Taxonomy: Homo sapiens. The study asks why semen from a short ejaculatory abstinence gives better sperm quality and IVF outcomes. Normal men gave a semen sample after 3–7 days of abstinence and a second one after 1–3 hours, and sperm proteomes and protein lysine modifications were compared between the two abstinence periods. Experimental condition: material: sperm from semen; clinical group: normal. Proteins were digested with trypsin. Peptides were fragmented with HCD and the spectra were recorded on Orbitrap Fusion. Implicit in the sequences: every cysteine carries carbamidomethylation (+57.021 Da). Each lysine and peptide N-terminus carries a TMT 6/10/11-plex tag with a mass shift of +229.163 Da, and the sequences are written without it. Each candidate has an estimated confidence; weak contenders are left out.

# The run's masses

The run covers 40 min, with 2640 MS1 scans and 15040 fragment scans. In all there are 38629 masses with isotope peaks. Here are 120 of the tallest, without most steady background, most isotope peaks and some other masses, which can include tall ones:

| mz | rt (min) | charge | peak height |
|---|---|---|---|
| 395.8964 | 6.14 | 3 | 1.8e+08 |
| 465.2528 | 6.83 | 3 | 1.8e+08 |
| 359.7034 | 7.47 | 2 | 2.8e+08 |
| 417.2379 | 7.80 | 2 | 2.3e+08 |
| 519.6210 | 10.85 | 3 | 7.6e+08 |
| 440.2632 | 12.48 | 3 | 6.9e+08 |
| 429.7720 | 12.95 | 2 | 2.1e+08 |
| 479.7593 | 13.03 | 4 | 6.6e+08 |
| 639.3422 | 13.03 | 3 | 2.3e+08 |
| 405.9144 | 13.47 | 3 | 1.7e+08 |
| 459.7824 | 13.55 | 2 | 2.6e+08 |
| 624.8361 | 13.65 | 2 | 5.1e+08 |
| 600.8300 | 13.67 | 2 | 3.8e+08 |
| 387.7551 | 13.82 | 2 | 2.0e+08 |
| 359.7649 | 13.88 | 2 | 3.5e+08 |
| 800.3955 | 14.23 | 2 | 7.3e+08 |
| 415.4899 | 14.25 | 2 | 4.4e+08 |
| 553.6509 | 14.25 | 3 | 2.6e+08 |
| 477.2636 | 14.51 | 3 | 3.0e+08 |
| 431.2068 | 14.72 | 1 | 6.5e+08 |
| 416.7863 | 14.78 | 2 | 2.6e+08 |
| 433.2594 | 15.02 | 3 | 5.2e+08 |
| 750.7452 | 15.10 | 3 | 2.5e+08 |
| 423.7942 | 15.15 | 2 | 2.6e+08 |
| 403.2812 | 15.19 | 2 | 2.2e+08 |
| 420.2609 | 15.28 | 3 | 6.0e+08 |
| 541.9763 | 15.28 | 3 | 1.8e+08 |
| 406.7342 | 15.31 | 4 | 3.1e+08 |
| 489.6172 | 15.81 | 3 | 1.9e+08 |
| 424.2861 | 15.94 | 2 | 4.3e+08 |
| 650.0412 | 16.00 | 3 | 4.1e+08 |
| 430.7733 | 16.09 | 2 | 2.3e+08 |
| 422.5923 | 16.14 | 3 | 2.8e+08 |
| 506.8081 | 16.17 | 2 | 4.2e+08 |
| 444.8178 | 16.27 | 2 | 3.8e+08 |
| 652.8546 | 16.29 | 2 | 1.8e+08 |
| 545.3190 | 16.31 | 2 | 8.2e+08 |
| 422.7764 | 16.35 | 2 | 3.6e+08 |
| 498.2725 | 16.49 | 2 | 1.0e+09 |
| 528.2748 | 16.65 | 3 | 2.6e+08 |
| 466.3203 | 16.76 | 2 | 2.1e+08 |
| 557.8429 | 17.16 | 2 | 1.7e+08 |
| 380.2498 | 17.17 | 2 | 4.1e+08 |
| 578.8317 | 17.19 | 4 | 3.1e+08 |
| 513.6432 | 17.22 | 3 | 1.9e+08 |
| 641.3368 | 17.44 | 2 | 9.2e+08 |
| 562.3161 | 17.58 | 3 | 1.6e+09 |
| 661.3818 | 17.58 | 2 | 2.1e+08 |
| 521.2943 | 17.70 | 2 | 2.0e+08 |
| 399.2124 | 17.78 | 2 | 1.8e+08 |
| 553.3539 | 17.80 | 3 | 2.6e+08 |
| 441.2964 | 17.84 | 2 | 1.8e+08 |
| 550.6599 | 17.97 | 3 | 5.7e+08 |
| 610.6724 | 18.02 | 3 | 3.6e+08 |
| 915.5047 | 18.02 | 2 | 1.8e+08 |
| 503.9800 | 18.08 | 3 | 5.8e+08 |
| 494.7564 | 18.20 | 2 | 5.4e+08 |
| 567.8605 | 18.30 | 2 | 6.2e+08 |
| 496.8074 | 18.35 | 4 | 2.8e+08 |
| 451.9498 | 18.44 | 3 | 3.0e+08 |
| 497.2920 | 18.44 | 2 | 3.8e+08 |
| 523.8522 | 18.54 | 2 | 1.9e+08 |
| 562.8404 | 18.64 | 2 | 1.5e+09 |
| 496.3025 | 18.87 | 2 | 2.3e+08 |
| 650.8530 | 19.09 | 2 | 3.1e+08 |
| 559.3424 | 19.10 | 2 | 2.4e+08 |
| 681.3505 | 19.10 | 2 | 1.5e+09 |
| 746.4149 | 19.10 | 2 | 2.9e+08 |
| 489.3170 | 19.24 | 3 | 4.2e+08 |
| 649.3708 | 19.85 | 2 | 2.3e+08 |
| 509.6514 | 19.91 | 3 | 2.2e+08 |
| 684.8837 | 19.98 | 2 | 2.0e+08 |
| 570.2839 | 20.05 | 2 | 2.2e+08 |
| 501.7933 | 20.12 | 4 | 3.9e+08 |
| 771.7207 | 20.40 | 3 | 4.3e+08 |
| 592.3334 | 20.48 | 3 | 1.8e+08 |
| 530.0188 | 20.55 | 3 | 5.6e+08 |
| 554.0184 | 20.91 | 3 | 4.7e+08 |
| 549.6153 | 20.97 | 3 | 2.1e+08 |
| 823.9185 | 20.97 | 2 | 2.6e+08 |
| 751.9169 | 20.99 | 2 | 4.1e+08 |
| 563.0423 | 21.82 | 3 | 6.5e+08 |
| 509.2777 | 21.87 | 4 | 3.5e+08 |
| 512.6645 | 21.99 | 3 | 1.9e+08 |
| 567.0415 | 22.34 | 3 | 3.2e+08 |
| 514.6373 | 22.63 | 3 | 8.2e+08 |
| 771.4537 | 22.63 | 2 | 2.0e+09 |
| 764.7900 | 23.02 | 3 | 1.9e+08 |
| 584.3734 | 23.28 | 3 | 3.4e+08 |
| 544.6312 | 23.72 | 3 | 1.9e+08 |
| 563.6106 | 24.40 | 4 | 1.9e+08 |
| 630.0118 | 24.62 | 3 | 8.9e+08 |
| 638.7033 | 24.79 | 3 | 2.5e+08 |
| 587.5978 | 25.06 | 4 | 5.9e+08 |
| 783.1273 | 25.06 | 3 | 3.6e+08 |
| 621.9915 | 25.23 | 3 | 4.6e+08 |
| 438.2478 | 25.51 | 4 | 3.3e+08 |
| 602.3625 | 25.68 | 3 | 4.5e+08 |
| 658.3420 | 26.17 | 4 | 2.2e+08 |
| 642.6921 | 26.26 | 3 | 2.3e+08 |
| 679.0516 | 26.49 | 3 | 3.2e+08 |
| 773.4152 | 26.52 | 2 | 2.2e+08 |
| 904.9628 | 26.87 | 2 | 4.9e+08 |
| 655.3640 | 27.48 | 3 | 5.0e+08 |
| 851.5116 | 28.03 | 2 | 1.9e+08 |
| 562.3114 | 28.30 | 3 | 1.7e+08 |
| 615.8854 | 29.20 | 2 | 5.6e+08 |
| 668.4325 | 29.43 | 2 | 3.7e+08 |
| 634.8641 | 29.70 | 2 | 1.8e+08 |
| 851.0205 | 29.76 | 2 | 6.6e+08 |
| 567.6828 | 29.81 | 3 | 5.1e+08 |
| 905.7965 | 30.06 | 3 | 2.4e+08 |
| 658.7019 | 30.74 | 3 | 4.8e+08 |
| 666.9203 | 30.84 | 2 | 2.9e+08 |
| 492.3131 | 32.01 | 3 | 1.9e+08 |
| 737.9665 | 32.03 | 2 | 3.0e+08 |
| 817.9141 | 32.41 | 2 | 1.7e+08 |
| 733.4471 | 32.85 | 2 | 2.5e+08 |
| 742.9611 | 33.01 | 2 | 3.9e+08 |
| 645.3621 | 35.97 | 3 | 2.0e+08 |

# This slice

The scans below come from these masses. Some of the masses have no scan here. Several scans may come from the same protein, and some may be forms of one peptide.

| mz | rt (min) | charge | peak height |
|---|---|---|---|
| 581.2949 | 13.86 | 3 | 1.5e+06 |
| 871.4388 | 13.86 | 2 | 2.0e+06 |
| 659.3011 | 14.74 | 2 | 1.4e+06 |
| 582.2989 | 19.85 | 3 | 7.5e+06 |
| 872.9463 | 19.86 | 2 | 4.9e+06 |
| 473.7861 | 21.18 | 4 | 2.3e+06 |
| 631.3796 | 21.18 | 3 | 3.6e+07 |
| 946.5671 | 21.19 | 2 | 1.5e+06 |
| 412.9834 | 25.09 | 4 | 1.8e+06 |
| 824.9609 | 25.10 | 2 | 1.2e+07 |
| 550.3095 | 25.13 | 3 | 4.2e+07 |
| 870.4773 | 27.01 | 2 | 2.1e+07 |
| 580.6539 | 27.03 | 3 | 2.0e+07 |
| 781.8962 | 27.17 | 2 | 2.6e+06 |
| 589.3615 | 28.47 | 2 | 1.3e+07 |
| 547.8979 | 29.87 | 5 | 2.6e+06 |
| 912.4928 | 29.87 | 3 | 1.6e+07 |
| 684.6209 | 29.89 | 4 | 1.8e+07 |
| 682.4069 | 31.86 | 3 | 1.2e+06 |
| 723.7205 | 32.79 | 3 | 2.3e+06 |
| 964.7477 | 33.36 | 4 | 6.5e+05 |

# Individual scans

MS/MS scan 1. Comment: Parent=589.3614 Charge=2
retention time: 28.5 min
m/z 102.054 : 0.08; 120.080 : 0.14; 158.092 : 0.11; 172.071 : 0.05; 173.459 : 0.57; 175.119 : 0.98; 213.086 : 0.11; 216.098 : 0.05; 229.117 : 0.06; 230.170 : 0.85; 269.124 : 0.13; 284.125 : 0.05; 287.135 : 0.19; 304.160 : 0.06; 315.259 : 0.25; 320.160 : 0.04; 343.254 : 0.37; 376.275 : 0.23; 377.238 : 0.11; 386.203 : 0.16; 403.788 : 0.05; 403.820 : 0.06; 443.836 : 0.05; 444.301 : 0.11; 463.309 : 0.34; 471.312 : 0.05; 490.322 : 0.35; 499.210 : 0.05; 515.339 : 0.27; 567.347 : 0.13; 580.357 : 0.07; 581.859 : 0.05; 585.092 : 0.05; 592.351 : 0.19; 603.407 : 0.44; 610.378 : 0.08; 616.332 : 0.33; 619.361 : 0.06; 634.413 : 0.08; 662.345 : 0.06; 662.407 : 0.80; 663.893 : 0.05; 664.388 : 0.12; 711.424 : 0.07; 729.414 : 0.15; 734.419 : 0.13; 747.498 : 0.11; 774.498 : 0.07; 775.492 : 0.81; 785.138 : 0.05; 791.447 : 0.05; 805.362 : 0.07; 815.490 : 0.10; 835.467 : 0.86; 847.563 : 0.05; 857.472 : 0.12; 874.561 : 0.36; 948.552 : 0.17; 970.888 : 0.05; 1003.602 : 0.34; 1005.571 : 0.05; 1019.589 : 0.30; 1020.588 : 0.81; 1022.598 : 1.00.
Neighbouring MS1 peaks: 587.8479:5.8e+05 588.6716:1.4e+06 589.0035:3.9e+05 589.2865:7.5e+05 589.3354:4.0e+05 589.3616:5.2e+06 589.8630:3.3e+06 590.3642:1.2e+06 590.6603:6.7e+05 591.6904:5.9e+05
Ions assigned:
- y1 +R, 175.12
- y2 +E, 304.16
- y6, 734.42
- y7 +T, 835.47
- b1 +I, 343.25
- b2 +T, 444.30
- b3 +A, 515.34
- b4 +F, 662.41
- b5 +I, 775.49
- b6 +V, 874.56
- b7 +E, 1003.60
- y1-NH3, 158.09
- y2-NH3, 287.14
- y3-NH3, 386.20
- a1, 315.26
- a4, 634.41
- a5, 747.50
- parent-H2O(2+), 580.36
- internal-VE, 229.12
- internal-TAF, 320.16
- Imm-E, 102.05
- Imm-F, 120.08
- intact tag, 230.17
Putative peptide: ITAFIVER
P(correct): 99%
Other possibilities: nothing close
Protein: Complex I assembly factor ACAD9, mitochondrial (ACAD9, Q9H845)
Apparently also in the isolation window: AWEIQEATFSK [z=3] - y1 376.28, y2 463.31, y3 610.38, b3 616.33, y4 711.42, b4 729.41, b5 857.47

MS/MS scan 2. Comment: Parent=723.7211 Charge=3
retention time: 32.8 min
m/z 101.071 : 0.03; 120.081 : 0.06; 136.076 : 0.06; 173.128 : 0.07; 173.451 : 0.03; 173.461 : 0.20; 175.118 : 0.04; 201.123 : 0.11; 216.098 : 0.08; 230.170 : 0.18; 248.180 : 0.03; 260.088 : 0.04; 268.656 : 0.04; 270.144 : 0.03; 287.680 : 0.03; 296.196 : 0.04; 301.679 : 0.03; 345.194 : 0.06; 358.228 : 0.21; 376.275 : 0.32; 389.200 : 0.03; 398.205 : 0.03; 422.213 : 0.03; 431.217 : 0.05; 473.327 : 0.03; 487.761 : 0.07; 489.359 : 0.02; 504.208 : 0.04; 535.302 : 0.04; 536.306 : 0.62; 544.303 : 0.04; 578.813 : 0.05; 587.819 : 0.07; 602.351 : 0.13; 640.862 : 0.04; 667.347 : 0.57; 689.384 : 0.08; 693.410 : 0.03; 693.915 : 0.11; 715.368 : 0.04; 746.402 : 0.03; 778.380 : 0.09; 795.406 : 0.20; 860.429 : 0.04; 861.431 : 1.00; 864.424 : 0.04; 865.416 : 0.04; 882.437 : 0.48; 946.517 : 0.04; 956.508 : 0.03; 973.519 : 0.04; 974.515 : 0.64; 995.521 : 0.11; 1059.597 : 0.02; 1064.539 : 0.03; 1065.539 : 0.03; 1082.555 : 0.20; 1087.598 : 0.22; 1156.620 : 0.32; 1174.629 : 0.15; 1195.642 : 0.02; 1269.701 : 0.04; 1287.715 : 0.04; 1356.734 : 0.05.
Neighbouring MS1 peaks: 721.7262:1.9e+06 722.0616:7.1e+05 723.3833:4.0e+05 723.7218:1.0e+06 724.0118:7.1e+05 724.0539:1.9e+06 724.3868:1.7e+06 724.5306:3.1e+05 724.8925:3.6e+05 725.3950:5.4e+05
Ions assigned:
- y1 +K, 376.28
- y2 +C, 536.31
- y2(2+), 268.66
- y3 +M, 667.35
- y4 +Q, 795.41
- y4(2+), 398.21
- y5 +S, 882.44
- y6 +L, 995.52
- y7 +S, 1082.56
- y8 +L, 1195.64
- b1 +Q, 358.23
- b3 +PF, 602.35
- b4 +S, 689.38
- b5 +G, 746.40
- b6 +D, 861.43
- b7 +L, 974.52
- b8 +L, 1087.60
- b9 +S, 1174.63
- b10 +L, 1287.72
- y4-NH3, 778.38
- y5-H2O, 864.42
- y5-NH3, 865.42
- y7-H2O, 1064.54
- b7-H2O, 956.51
- b9-H2O, 1156.62
- b10-H2O, 1269.70
- b11-H2O, 1356.73
- a7, 946.52
- a8, 1059.60
- internal-LS-CO, 173.13
- internal-LS, 201.12
- internal-SQ, 216.10
- internal-SGD, 260.09
- internal-PFSGD, 504.21
- Imm-Q, 101.07
- Imm-F, 120.08
- intact tag, 230.17
- y7-H2O+i, 1065.54
Putative peptide: QPFSGDLLSLSQMCK
P(correct): 99%
Other possibilities: nothing close
Protein: BTB/POZ domain-containing protein 16 (BTBD16, Q32M84)

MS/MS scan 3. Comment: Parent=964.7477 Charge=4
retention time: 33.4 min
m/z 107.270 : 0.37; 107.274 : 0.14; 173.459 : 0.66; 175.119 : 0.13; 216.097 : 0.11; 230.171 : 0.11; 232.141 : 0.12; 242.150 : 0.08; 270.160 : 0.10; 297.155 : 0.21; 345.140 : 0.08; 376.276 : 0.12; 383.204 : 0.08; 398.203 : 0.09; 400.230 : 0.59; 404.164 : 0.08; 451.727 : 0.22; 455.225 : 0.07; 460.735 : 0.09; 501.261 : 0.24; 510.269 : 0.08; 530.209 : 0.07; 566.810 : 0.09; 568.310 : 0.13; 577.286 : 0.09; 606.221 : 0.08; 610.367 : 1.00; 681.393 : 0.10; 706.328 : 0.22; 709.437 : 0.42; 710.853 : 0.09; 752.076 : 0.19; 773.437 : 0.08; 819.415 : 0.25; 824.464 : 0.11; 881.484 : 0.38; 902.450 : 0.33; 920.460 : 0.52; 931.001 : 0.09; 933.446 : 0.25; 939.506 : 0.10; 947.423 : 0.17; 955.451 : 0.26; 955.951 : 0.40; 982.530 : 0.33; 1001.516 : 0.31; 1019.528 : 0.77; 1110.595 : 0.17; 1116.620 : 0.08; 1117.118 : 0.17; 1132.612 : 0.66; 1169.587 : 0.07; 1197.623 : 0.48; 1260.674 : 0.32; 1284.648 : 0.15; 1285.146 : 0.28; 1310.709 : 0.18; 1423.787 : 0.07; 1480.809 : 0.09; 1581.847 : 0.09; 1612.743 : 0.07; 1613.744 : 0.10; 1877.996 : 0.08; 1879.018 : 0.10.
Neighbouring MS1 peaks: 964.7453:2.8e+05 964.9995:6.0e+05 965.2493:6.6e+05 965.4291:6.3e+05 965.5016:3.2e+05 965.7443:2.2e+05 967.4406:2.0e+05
Ions assigned:
- y1 +R, 175.12
- y2 +G, 232.14
- y4 +PA, 400.23
- y6 +PL, 610.37
- y7 +V, 709.44
- y8 +D, 824.46
- y9 +G, 881.48
- y10 +T, 982.53
- y11 +Q, 1110.60
- y12 +S, 1197.62
- y13 +L, 1310.71
- y14 +L, 1423.79
- y15 +G, 1480.81
- y16 +T, 1581.85
- y19 +PAQ, 1878.00
- y19(2+), 939.51
- b3 +SME, 577.29
- b4 +E, 706.33
- b5 +L, 819.42
- b6 +T, 920.46
- b7 +V, 1019.53
- b8 +I, 1132.61
- b9 +Q, 1260.67
- y4-NH3, 383.20
- y19-NH3(2+), 931.00
- b6-H2O, 902.45
- b7-H2O, 1001.52
- internal-SQ, 216.10
- internal-IQ, 242.15
- internal-PAQ, 297.16
- internal-SQE, 345.14
- internal-PAQT, 398.20
- internal-PAQTG, 455.23
- internal-PAQTGL, 568.31
- intact tag, 230.17
Putative peptide: SMEELTVIQCTSQELPAQTGLLSQTGDVPLPAGR
P(correct): 99%
Other possibilities: nothing close
Protein: Uncharacterized protein FLJ45252 (Q6ZSR9)

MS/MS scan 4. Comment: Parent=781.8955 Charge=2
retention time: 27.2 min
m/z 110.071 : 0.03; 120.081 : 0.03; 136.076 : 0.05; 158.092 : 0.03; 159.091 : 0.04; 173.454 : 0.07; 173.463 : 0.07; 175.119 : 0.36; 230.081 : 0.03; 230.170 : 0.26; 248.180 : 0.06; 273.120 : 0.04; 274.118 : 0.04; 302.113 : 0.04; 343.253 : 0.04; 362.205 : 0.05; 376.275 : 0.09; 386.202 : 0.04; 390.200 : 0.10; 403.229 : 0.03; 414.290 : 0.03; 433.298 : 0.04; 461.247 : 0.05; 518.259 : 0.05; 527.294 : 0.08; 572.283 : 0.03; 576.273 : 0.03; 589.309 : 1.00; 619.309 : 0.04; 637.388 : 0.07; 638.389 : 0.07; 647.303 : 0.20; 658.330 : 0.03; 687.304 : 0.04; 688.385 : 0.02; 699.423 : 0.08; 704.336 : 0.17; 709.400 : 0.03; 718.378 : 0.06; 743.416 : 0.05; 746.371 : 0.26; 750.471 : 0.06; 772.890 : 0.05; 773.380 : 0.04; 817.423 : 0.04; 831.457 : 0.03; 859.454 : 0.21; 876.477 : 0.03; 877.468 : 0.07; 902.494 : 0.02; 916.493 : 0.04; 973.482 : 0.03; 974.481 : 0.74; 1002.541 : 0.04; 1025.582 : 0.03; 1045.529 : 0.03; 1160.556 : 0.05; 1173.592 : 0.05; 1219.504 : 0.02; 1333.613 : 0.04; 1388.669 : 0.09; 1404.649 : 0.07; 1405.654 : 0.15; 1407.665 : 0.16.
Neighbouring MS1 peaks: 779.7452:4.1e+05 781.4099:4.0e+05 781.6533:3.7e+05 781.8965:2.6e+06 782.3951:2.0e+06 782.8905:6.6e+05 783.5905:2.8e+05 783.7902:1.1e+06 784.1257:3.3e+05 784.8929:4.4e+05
Ions assigned:
- y1 +R, 175.12
- y3 +LD, 403.23
- y4 +W, 589.31
- y5 +N(+0.98), 704.34
- y6 +I, 817.42
- y7 +V, 916.49
- y8 +E, 1045.53
- y9 +Q, 1173.59
- b1 +C, 390.20
- b2 +Q, 518.26
- b3 +E, 647.30
- b4 +V, 746.37
- b5 +I, 859.45
- b6 +N(+0.98), 974.48
- b7 +W, 1160.56
- b9 +LD, 1388.67
- y1-NH3, 158.09
- y2-NH3, 273.12
- y3-NH3, 386.20
- y4-NH3, 572.28
- y5-NH3, 687.30
- a1, 362.21
- a3, 619.31
- a4, 718.38
- a5, 831.46
- parent-H2O(2+), 772.89
- parent-NH3(2+), 773.38
- internal-N(+0.98)W-CO, 274.12
- internal-N(+0.98)W, 302.11
- Imm-W, 159.09
- intact tag, 230.17
Putative peptide: CQEVIN(+0.98)WLDR
P(correct): 99%
Other possibilities: nothing close
Protein: Heat shock-related 70 kDa protein 2 (HSPA2, P54652)

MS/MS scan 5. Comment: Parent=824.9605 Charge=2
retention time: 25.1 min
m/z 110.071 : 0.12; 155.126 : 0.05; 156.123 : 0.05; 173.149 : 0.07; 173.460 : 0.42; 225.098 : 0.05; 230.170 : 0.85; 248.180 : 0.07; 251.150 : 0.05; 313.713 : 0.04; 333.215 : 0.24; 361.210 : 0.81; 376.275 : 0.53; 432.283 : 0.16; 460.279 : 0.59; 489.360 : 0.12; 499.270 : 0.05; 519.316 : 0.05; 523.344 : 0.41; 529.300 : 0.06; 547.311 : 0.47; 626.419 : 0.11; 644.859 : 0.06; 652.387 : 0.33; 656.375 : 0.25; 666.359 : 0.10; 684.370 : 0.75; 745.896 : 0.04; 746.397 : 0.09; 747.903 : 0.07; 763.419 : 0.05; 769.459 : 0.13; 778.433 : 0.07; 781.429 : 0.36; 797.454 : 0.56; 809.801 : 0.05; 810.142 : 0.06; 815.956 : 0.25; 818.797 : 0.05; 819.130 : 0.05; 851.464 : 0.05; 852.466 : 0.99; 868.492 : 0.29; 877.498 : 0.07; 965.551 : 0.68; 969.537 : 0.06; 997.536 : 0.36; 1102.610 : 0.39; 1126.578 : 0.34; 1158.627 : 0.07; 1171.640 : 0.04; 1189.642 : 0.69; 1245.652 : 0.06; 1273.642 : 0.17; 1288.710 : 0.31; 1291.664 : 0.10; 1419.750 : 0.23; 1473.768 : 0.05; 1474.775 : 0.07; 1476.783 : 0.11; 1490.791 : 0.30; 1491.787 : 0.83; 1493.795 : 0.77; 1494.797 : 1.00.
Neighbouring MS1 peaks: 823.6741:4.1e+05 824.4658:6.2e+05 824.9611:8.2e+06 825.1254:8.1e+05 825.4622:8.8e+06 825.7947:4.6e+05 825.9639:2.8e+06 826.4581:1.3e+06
Ions assigned:
- y1 +K, 376.28
- y2 +F, 523.34
- y3 +E, 652.39
- y4 +E, 781.43
- y5 +A, 852.47
- y6 +L, 965.55
- y7 +H, 1102.61
- y8 +S, 1189.64
- y9 +V, 1288.71
- y9(2+), 644.86
- b1 +M, 361.21
- b2 +V, 460.28
- b3 +S, 547.31
- b4 +H, 684.37
- b5 +L, 797.45
- b6 +A, 868.49
- b7 +E, 997.54
- b7(2+), 499.27
- b8 +E, 1126.58
- b9 +F, 1273.64
- y4-H2O, 763.42
- y8-H2O, 1171.64
- b3-H2O, 529.30
- b4-H2O, 666.36
- a1, 333.22
- a2, 432.28
- a3, 519.32
- a4, 656.38
- a5, 769.46
- a7, 969.54
- a9, 1245.65
- parent-H2O(2+), 815.96
- internal-SH, 225.10
- internal-HL, 251.15
- Imm-H, 110.07
- intact tag, 230.17
Putative peptide: MVSHLAEEFK
P(correct): 99%
Other possibilities: nothing close
Protein: Heat shock-related 70 kDa protein 2 (HSPA2, P54652)

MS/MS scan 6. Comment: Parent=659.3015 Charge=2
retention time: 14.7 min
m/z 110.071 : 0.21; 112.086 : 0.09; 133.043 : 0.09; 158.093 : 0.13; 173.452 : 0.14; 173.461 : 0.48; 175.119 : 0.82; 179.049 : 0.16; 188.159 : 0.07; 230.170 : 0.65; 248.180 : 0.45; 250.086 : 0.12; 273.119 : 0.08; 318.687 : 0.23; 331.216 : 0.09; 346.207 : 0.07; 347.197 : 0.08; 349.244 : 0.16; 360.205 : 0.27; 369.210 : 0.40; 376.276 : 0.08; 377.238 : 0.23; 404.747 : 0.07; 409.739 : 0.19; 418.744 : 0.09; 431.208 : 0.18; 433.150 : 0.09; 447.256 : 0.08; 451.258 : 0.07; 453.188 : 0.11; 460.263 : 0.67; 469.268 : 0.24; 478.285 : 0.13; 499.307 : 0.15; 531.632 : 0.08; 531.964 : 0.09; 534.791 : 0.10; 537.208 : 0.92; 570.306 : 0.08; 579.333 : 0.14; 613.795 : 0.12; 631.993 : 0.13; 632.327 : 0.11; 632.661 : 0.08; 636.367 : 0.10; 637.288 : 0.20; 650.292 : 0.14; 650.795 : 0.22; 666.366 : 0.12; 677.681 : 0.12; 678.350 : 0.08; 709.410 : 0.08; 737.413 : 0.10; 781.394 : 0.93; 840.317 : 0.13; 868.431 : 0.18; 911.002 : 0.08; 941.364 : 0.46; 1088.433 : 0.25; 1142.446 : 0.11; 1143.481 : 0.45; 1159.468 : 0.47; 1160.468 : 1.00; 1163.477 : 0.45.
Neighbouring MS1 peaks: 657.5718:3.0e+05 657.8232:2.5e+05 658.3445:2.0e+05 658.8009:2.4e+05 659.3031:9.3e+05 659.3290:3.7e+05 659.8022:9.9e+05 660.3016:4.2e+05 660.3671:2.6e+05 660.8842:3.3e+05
Ions assigned:
- y1 +R, 175.12
- y4 +SCD, 537.21
- y7 +TSD, 840.32
- y8 +T, 941.36
- b1 +F, 377.24
- b2 +T, 478.29
- b3 +T, 579.33
- b4 +S, 666.37
- b5 +D, 781.39
- b6 +S, 868.43
- b8 +CD, 1143.48
- y1-NH3, 158.09
- y2-NH3, 273.12
- y3-NH3, 433.15
- a1, 349.24
- parent-H2O(2+), 650.29
- Imm-R-NH3, 112.09
- Imm-C(cam), 133.04
- intact tag, 230.17
Putative peptide: FTTSDSCDR
P(correct): 99%
Other possibilities: nothing close
Protein: TLE family member 5 (TLE5, Q08117)

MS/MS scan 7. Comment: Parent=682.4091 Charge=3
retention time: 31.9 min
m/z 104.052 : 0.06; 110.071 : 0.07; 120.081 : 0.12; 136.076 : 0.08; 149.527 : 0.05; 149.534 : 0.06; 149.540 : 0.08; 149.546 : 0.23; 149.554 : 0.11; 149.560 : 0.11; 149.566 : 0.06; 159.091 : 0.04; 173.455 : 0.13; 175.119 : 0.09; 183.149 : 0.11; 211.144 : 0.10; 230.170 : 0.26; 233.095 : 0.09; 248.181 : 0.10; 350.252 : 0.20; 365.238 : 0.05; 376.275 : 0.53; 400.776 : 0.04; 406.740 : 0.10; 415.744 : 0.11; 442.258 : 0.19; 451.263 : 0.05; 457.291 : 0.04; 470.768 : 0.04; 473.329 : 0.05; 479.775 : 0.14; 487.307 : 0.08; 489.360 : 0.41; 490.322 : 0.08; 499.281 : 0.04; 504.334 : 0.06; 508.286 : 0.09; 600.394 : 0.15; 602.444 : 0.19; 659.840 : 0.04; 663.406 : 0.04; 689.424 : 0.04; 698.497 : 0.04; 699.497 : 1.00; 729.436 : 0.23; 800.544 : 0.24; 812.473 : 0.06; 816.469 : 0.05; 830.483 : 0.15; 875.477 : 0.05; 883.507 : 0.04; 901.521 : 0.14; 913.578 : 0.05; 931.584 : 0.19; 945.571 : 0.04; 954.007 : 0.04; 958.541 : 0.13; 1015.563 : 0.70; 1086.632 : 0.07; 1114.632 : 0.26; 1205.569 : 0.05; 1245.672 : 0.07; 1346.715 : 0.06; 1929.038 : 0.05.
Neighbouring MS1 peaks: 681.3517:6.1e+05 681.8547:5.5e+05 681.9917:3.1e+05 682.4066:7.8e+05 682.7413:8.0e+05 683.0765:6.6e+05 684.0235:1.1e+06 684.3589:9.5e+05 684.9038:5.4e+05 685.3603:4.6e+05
Ions assigned:
- y1 +K, 376.28
- y2 +I, 489.36
- y3 +L, 602.44
- y4 +P, 699.50
- y4(2+), 350.25
- y5 +T, 800.54
- y5(2+), 400.78
- y6 +M, 931.58
- b3 +SLG, 487.31
- b4 +I, 600.39
- b5 +E, 729.44
- b6 +T, 830.48
- b7 +A, 901.52
- b8 +G, 958.54
- b9 +G, 1015.56
- b10 +V, 1114.63
- b11 +M, 1245.67
- b12 +T, 1346.72
- y6-H2O, 913.58
- y6-H2O(2+), 457.29
- b6-H2O, 812.47
- b7-H2O, 883.51
- a10, 1086.63
- internal-PL-CO, 183.15
- internal-PL, 211.14
- internal-MT, 233.10
- Imm-M, 104.05
- intact tag, 230.17
Putative peptide: SLGIETAGGVMTPLIK
P(correct): 99%
Other possibilities: nothing close
Protein: Heat shock-related 70 kDa protein 2 (HSPA2, P54652)

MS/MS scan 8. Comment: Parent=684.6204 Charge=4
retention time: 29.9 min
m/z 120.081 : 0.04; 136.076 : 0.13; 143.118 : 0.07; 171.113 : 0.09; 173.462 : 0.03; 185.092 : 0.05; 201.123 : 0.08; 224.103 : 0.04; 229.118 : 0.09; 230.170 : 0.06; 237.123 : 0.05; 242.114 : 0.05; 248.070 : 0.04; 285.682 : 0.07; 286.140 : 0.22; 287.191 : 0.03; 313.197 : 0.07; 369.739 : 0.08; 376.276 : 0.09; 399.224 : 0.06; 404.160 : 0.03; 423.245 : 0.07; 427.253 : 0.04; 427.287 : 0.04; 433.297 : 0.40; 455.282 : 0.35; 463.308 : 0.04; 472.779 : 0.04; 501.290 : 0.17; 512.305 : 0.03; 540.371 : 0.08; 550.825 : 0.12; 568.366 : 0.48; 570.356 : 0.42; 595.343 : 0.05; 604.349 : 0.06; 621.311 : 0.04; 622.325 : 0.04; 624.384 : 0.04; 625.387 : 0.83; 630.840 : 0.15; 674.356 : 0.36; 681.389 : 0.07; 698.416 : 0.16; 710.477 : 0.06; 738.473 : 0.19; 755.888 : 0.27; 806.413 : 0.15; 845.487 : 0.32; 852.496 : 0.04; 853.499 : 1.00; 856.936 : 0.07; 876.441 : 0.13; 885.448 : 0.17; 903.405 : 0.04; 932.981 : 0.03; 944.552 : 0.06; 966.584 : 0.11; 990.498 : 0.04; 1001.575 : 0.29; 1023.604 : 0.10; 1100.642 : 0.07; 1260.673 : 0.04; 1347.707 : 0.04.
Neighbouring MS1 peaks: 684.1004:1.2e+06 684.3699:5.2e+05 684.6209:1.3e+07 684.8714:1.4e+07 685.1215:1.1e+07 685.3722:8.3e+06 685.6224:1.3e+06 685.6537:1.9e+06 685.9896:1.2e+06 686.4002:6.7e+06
Ions assigned:
- y1 +K, 376.28
- y2 +G, 433.30
- y3 +H, 570.36
- y3(2+), 285.68
- y4 +Q, 698.42
- y5 +F, 845.49
- y5(2+), 423.25
- y6 +V, 944.55
- y6(2+), 472.78
- y7 +G, 1001.58
- y7(2+), 501.29
- y8 +V, 1100.64
- y8(2+), 550.83
- y9 +C, 1260.67
- y9(2+), 630.84
- y10 +S, 1347.71
- y10(2+), 674.36
- y11(2+) +Y, 755.89
- y12(2+) +T, 806.41
- y13(2+) +T, 856.94
- y14(2+) +G, 885.45
- b1 +G, 287.19
- b3 +PA, 455.28
- b4 +I, 568.37
- b5 +G, 625.39
- b6 +I, 738.47
- b7 +D, 853.50
- b8 +L, 966.58
- b9 +G, 1023.60
- y4-NH3, 681.39
- y9-NH3(2+), 622.33
- y14-H2O(2+), 876.44
- y15-H2O(2+), 932.98
- y16-H2O(2+), 990.50
- a3, 427.29
- a4, 540.37
- a6, 710.48
- internal-IG-CO, 143.12
- internal-IG, 171.11
- internal-ID-CO, 201.12
- internal-ID, 229.12
- internal-SC, 248.07
- internal-GID, 286.14
- internal-IGID, 399.22
- internal-SCVG, 404.16
- Imm-F, 120.08
- Imm-Y, 136.08
- intact tag, 230.17
Putative peptide: GPAIGIDLGTTYSCVGVFQHGK
P(correct): 99%
Other possibilities: nothing close
Protein: Heat shock-related 70 kDa protein 2 (HSPA2, P54652)

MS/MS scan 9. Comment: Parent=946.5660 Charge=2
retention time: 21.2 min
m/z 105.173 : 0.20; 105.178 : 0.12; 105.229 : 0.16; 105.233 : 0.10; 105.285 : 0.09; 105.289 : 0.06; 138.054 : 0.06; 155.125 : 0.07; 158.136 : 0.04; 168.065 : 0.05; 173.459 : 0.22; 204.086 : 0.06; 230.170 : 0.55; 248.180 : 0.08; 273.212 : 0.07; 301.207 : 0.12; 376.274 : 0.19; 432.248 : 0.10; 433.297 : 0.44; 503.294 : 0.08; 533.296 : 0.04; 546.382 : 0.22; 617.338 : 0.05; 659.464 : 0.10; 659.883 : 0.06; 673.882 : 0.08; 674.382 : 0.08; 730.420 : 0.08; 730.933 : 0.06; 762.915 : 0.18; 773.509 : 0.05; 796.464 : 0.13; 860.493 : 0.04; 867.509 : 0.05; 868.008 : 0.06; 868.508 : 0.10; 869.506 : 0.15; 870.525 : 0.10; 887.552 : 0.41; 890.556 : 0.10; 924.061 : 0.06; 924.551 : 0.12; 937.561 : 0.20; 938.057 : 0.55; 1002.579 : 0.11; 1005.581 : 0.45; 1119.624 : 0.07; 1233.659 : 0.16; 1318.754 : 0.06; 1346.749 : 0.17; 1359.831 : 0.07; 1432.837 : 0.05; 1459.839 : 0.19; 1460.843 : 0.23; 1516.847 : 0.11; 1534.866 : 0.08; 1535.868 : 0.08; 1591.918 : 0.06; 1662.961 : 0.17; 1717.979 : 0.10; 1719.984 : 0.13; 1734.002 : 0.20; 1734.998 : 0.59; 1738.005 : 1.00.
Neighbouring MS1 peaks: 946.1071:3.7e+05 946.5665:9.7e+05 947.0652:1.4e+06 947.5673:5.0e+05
Ions assigned:
- y1 +K, 376.27
- y2 +G, 433.30
- y3 +L, 546.38
- y4 +L, 659.46
- y5 +N, 773.51
- y6 +N, 887.55
- y7 +D, 1002.58
- y8 +K, 1359.83
- y10 +MT, 1591.92
- y10(2+), 796.46
- b1 +A, 301.21
- b2 +M, 432.25
- b3 +T, 533.30
- b4 +K, 890.56
- b5 +D, 1005.58
- b5(2+), 503.29
- b6 +N, 1119.62
- b7 +N, 1233.66
- b7(2+), 617.34
- b8 +L, 1346.75
- b8(2+), 673.88
- b9 +L, 1459.84
- b9(2+), 730.42
- b10 +G, 1516.85
- y6-NH3, 870.53
- a1, 273.21
- a8, 1318.75
- parent-H2O(2+), 937.56
- parent-NH3(2+), 938.06
- intact tag, 230.17
- b8(2+)+i, 674.38
- b9+i, 1460.84
Putative peptide: AMTKDNNLLGK
P(correct): 99%
Other possibilities: nothing close
Protein: Heat shock-related 70 kDa protein 2 (HSPA2, P54652) (or a close relative)

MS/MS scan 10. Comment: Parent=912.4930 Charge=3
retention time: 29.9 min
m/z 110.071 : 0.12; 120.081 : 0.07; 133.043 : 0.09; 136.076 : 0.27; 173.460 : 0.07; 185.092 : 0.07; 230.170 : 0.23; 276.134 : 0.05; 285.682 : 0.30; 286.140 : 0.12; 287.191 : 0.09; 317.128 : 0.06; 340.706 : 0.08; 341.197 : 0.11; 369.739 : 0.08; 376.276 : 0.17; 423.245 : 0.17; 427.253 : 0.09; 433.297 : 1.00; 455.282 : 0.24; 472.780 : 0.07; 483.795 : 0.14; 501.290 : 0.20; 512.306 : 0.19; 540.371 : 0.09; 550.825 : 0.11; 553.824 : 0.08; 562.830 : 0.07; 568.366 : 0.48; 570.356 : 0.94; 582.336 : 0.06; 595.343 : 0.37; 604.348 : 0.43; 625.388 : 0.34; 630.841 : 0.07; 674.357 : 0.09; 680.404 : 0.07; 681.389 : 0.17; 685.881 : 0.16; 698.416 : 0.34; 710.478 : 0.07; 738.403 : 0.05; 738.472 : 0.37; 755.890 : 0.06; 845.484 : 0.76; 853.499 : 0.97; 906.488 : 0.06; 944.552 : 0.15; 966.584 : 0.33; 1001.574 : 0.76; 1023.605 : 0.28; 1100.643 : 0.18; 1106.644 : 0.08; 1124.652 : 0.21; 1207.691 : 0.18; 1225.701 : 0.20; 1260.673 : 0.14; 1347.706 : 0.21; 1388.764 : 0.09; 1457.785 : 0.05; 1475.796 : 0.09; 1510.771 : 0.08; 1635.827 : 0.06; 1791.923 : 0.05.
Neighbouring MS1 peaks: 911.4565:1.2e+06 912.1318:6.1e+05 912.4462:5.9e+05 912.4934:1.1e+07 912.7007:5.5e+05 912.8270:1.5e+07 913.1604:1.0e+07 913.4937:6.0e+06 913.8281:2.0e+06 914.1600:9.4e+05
Same neutral mass as scan 8, at another charge and at about the same time. Shared peaks include scan 8's y7(2+), y8, y8(2+), y9, y9(2+), y10, y10(2+) and y11(2+).
Ions assigned:
- y1 +K, 376.28
- y2 +G, 433.30
- y3 +H, 570.36
- y3(2+), 285.68
- y4 +Q, 698.42
- y5 +F, 845.48
- y5(2+), 423.25
- y6 +V, 944.55
- y6(2+), 472.78
- y7 +G, 1001.57
- y7(2+), 501.29
- y8 +V, 1100.64
- y8(2+), 550.83
- y9 +C, 1260.67
- y9(2+), 630.84
- y10 +S, 1347.71
- y10(2+), 674.36
- y11 +Y, 1510.77
- y11(2+), 755.89
- b1 +G, 287.19
- b3 +PA, 455.28
- b4 +I, 568.37
- b5 +G, 625.39
- b6 +I, 738.47
- b7 +D, 853.50
- b8 +L, 966.58
- b9 +G, 1023.61
- b10 +T, 1124.65
- b11 +T, 1225.70
- b12 +Y, 1388.76
- b13 +S, 1475.80
- b14 +C, 1635.83
- b16 +VG, 1791.92
- y4-H2O, 680.40
- y4-NH3, 681.39
- y4-NH3(2+), 341.20
- b10-H2O, 1106.64
- b11-H2O, 1207.69
- b13-H2O, 1457.79
- a4, 540.37
- a6, 710.48
- parent-H2O(3+), 906.49
- internal-FQ, 276.13
- internal-GID, 286.14
- internal-CVG, 317.13
- Imm-H, 110.07
- Imm-F, 120.08
- Imm-C(cam), 133.04
- Imm-Y, 136.08
- intact tag, 230.17
Putative peptide: GPAIGIDLGTTYSCVGVFQHGK
P(correct): 99%
Other possibilities: nothing close
Protein: Heat shock-related 70 kDa protein 2 (HSPA2, P54652)

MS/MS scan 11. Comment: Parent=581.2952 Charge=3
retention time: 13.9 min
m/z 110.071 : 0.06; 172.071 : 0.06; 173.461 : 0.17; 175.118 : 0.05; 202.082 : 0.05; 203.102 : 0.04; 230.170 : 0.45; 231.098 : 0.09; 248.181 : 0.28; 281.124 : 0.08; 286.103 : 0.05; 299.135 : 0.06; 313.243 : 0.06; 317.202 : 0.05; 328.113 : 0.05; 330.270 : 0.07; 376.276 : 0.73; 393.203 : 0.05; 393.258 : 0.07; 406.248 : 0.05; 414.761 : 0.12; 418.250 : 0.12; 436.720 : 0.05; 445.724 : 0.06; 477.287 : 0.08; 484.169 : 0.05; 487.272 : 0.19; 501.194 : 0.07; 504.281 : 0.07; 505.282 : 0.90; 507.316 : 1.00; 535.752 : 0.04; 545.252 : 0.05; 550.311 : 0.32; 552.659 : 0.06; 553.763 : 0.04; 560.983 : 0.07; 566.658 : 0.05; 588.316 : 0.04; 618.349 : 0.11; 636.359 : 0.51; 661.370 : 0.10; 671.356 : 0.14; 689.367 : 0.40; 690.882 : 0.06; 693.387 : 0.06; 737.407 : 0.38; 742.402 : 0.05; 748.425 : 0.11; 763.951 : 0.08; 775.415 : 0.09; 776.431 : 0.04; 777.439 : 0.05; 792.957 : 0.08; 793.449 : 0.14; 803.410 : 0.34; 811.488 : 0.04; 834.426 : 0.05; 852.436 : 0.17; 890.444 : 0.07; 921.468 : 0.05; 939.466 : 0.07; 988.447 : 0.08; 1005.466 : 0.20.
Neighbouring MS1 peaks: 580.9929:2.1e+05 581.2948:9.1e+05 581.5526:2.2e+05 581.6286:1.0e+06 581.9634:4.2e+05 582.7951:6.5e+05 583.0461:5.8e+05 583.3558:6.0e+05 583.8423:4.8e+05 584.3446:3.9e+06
Ions assigned:
- y1 +K, 376.28
- y2 +M, 507.32
- y3 +E, 636.36
- y4 +T, 737.41
- y5 +D, 852.44
- y6 +S, 939.47
- b1 +S, 317.20
- b2 +T, 418.25
- b3 +S, 505.28
- b5 +PS, 689.37
- b6 +N, 803.41
- b7 +S, 890.44
- b8 +D, 1005.47
- y3-H2O, 618.35
- y5-H2O, 834.43
- b3-H2O, 487.27
- b5-H2O, 671.36
- b8-NH3, 988.45
- a3, 477.29
- a5, 661.37
- a6, 775.42
- internal-SN, 202.08
- internal-TE-CO, 203.10
- internal-TE, 231.10
- internal-PSN-H2O, 281.12
- internal-PSN, 299.14
- internal-PSNSD, 501.19
- intact tag, 230.17
Putative peptide: STSPSNSDTEMK
P(correct): 99%
Other possibilities: nothing close
Protein: Piercer of microtubule wall 2 protein (PIERCE2, H3BRN8)

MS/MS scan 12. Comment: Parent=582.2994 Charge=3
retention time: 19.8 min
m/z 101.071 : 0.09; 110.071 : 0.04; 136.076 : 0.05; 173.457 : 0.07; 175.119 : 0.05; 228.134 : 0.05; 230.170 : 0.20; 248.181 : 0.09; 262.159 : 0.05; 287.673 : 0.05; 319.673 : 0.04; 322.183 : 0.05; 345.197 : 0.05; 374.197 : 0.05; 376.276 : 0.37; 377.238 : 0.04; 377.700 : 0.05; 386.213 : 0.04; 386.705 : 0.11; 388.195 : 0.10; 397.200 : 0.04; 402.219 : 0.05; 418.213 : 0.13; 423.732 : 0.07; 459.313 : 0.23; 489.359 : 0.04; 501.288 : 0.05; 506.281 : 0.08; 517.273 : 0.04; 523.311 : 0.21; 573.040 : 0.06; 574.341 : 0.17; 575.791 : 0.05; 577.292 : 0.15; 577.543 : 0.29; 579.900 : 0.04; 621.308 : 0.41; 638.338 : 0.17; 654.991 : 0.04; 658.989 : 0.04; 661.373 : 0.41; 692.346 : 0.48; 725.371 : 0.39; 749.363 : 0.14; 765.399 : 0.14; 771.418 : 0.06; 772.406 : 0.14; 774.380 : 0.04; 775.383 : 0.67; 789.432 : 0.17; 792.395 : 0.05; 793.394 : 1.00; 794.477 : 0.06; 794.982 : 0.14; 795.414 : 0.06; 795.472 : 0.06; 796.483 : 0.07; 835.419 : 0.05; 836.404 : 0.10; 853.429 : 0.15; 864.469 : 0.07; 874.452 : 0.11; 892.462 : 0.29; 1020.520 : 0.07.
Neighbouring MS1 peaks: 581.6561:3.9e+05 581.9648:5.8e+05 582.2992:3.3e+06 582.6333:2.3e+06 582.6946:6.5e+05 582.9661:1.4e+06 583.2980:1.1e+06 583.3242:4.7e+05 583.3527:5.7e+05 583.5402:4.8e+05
Ions assigned:
- y1 +K, 376.28
- y2 +M(+15.99), 523.31
- y2(2+), 262.16
- y3 +D, 638.34
- y3(2+), 319.67
- y4 +S, 725.37
- y5 +Q, 853.43
- b1 +F, 377.24
- b2 +E, 506.28
- b3 +D, 621.31
- b4 +A, 692.35
- b5 +T, 793.39
- b6 +V, 892.46
- b7 +Q, 1020.52
- y2-CH4SO, 459.31
- y3-CH4SO, 574.34
- y3-CH4SO(2+), 287.67
- y4-CH4SO, 661.37
- y5-CH4SO, 789.43
- y5-H2O, 835.42
- y5-NH3, 836.40
- y5-H2O(2+), 418.21
- b5-H2O, 775.38
- b6-H2O, 874.45
- a5, 765.40
- a6, 864.47
- internal-VQ, 228.13
- Imm-Q, 101.07
- intact tag, 230.17
Putative peptide: FEDATVQSDM(+15.99)K
P(correct): 99%
Other possibilities: nothing close
Protein: Heat shock-related 70 kDa protein 2 (HSPA2, P54652)

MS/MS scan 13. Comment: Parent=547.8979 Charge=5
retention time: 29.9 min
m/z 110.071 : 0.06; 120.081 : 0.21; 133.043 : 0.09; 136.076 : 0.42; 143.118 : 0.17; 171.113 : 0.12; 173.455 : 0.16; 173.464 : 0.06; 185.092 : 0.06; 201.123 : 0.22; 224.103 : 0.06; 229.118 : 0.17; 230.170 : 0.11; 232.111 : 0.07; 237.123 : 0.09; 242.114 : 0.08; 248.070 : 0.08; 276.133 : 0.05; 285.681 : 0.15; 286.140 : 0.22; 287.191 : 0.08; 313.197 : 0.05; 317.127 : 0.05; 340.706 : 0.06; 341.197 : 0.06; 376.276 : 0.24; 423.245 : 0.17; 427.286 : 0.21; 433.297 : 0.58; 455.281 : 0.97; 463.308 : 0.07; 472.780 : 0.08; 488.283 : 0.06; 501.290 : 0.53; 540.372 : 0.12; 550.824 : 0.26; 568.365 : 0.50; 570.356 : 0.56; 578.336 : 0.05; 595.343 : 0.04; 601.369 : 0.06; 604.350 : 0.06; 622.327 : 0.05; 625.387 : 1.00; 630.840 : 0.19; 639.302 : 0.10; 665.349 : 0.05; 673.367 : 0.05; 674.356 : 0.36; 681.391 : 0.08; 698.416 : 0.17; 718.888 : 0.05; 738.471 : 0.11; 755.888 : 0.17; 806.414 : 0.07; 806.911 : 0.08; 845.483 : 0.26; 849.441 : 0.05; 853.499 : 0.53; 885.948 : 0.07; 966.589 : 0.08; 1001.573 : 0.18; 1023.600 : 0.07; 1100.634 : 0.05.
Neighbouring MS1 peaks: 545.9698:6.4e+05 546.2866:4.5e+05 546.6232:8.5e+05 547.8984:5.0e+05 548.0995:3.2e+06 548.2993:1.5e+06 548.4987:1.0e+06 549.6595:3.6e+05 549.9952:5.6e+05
The same neutral mass as scan 8, in a different charge state and at about the same time. The peaks in common include that scan's y7, y7(2+), y8, y8(2+), y9(2+), y10(2+), y11(2+) and y12(2+).
Ions assigned:
- y1 +K, 376.28
- y2 +G, 433.30
- y3 +H, 570.36
- y3(2+), 285.68
- y4 +Q, 698.42
- y5 +F, 845.48
- y5(2+), 423.25
- y6(2+) +V, 472.78
- y7 +G, 1001.57
- y7(2+), 501.29
- y8 +V, 1100.63
- y8(2+), 550.82
- y9(2+) +C, 630.84
- y10(2+) +S, 674.36
- y11(2+) +Y, 755.89
- y12(2+) +T, 806.41
- b1 +G, 287.19
- b3 +PA, 455.28
- b4 +I, 568.37
- b5 +G, 625.39
- b6 +I, 738.47
- b7 +D, 853.50
- b8 +L, 966.59
- b9 +G, 1023.60
- y4-NH3, 681.39
- y4-NH3(2+), 341.20
- y9-NH3(2+), 622.33
- y10-H2O(2+), 665.35
- a3, 427.29
- a4, 540.37
- internal-IG-CO, 143.12
- internal-IG, 171.11
- internal-ID-CO, 201.12
- internal-ID, 229.12
- internal-SC, 248.07
- internal-FQ, 276.13
- internal-GID, 286.14
- internal-CVG, 317.13
- Imm-H, 110.07
- Imm-F, 120.08
- Imm-C(cam), 133.04
- Imm-Y, 136.08
- intact tag, 230.17
- y12(2+)+i, 806.91
Putative peptide: GPAIGIDLGTTYSCVGVFQHGK
P(correct): 99%
Other possibilities: nothing close
Protein: Heat shock-related 70 kDa protein 2 (HSPA2, P54652)

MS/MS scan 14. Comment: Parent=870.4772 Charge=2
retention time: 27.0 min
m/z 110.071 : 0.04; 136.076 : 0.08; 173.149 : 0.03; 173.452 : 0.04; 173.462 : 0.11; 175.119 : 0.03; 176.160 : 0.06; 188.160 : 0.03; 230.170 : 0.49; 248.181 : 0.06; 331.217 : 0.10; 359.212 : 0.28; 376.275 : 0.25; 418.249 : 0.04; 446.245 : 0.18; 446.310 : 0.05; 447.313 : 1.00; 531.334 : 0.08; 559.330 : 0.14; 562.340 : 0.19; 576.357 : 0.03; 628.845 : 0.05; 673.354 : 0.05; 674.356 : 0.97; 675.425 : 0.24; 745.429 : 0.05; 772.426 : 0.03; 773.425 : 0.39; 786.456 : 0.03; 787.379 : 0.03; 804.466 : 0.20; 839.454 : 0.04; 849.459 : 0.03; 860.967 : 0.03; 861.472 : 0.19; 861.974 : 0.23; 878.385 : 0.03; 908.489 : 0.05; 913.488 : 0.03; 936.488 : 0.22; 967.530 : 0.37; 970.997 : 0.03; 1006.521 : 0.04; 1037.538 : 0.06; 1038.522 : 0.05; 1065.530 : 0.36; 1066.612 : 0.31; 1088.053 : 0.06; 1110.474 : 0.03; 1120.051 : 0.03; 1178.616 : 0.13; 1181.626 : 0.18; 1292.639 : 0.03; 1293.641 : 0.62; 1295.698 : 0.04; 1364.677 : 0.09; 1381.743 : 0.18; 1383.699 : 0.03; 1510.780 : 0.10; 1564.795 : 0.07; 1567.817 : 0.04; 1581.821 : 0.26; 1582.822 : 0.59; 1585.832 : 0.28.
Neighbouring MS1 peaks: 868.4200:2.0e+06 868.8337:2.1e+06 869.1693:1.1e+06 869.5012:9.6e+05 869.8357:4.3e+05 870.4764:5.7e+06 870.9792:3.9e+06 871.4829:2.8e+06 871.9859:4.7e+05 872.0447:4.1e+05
Ions assigned:
- y1 +K, 376.28
- y2 +A, 447.31
- y3 +D, 562.34
- y4 +L, 675.43
- y5 +E, 804.47
- y6 +Y, 967.53
- y8 +DV, 1181.63
- y10 +SL, 1381.74
- b1 +E, 359.21
- b2 +S, 446.25
- b3 +L, 559.33
- b4 +D, 674.36
- b5 +V, 773.43
- b6 +Y, 936.49
- b7 +E, 1065.53
- b8 +L, 1178.62
- b9 +D, 1293.64
- b10 +A, 1364.68
- y5-H2O, 786.46
- a1, 331.22
- a2, 418.25
- a3, 531.33
- a5, 745.43
- a6, 908.49
- a7, 1037.54
- parent-H2O(2+), 861.47
- Imm-Y, 136.08
- intact tag, 230.17
- parent-H2O(2+)+i, 861.97
Putative peptide: ESLDVYELDAK
P(correct): 99%
Other possibilities: nothing close
Protein: Acid ceramidase (ASAH1, Q13510)

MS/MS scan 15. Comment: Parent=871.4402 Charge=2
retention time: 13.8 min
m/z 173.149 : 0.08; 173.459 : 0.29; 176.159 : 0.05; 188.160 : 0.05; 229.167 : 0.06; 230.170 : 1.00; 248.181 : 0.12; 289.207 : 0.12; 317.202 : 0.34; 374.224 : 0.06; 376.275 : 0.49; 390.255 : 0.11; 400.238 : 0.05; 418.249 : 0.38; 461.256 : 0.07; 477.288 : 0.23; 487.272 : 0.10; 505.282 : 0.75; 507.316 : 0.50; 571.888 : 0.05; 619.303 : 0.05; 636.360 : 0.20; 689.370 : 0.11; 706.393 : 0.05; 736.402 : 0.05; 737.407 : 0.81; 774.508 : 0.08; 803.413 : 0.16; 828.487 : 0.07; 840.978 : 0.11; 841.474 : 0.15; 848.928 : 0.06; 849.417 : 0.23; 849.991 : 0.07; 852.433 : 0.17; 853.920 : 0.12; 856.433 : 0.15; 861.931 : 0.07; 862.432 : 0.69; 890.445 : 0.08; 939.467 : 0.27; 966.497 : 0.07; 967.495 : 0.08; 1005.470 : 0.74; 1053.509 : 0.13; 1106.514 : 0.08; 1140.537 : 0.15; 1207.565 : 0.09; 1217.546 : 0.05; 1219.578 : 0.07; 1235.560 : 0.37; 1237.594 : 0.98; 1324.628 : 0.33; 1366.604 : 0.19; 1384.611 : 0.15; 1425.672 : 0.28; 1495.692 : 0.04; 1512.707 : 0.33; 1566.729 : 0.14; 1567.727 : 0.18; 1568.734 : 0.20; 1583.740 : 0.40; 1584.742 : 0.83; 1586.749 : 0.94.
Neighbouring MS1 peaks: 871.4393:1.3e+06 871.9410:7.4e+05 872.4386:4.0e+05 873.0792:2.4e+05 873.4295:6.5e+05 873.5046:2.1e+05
The same neutral mass as scan 11, in a different charge state and at about the same time. Recurring here: that scan's b7, b8, y1, y2, y3, y4, y5 and y6.
Ions assigned:
- y1 +K, 376.28
- y2 +M, 507.32
- y3 +E, 636.36
- y4 +T, 737.41
- y5 +D, 852.43
- y6 +S, 939.47
- y7 +N, 1053.51
- y8 +S, 1140.54
- y9 +P, 1237.59
- y9(2+), 619.30
- y10 +S, 1324.63
- y11 +T, 1425.67
- b1 +S, 317.20
- b2 +T, 418.25
- b3 +S, 505.28
- b5 +PS, 689.37
- b6 +N, 803.41
- b7 +S, 890.45
- b8 +D, 1005.47
- b9 +T, 1106.51
- b10 +E, 1235.56
- b11 +M, 1366.60
- y9-H2O, 1219.58
- b2-H2O, 400.24
- b3-H2O, 487.27
- b10-H2O, 1217.55
- a1, 289.21
- a2, 390.26
- a3, 477.29
- a10, 1207.57
- parent-H2O(2+), 862.43
- intact tag, 230.17
Putative peptide: STSPSNSDTEMK
P(correct): 99%
Other possibilities: nothing close
Protein: Piercer of microtubule wall 2 protein (PIERCE2, H3BRN8)

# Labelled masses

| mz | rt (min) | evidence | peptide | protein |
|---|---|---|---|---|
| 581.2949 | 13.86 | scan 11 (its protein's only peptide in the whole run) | STSPSNSDTEMK | PIERCE2 (rests on one peptide) |
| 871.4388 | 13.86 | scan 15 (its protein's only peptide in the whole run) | STSPSNSDTEMK | PIERCE2 (rests on one peptide) |
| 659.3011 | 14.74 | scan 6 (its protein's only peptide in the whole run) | FTTSDSCDR | TLE5 (rests on one peptide) |
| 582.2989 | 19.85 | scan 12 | FEDATVQSDM(+15.99)K | HSPA2 |
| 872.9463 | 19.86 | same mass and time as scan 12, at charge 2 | FEDATVQSDM(+15.99)K | HSPA2 |
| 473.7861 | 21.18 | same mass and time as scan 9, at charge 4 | AMTKDNNLLGK | HSPA2 (or a close relative) |
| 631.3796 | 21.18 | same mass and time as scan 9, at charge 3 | AMTKDNNLLGK | HSPA2 (or a close relative) |
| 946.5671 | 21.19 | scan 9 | AMTKDNNLLGK | HSPA2 (or a close relative) |
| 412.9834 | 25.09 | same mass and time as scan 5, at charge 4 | MVSHLAEEFK | HSPA2 |
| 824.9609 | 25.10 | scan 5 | MVSHLAEEFK | HSPA2 |
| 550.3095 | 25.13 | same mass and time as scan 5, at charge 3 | MVSHLAEEFK | HSPA2 |
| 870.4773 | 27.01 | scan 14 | ESLDVYELDAK | ASAH1 |
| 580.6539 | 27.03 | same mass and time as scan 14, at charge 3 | ESLDVYELDAK | ASAH1 |
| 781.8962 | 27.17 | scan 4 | CQEVIN(+0.98)WLDR | HSPA2 |
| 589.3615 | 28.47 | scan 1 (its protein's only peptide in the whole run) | ITAFIVER | ACAD9 (rests on one peptide) |
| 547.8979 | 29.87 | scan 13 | GPAIGIDLGTTYSCVGVFQHGK | HSPA2 |
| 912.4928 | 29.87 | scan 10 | GPAIGIDLGTTYSCVGVFQHGK | HSPA2 |
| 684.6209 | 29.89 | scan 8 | GPAIGIDLGTTYSCVGVFQHGK | HSPA2 |
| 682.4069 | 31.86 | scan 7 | SLGIETAGGVMTPLIK | HSPA2 |
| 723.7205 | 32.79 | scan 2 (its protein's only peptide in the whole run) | QPFSGDLLSLSQMCK | BTBD16 (rests on one peptide) |
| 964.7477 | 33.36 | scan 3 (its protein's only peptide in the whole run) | SMEELTVIQCTSQELPAQTGLLSQTGDVPLPAGR | Uncharacterized protein FLJ45252 (Q6ZSR9) (rests on one peptide) |

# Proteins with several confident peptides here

- Scans 4, 5, 7, 8, 9, 10, 12 and 13: 6 peptides of Heat shock-related 70 kDa protein 2 (HSPA2, P54652). These scans cover residues 5-26, 79-89, 240-249, 403-418, 451-461 and 577-586 of its 639 residues. 1 of the peptides could also come from a close relative.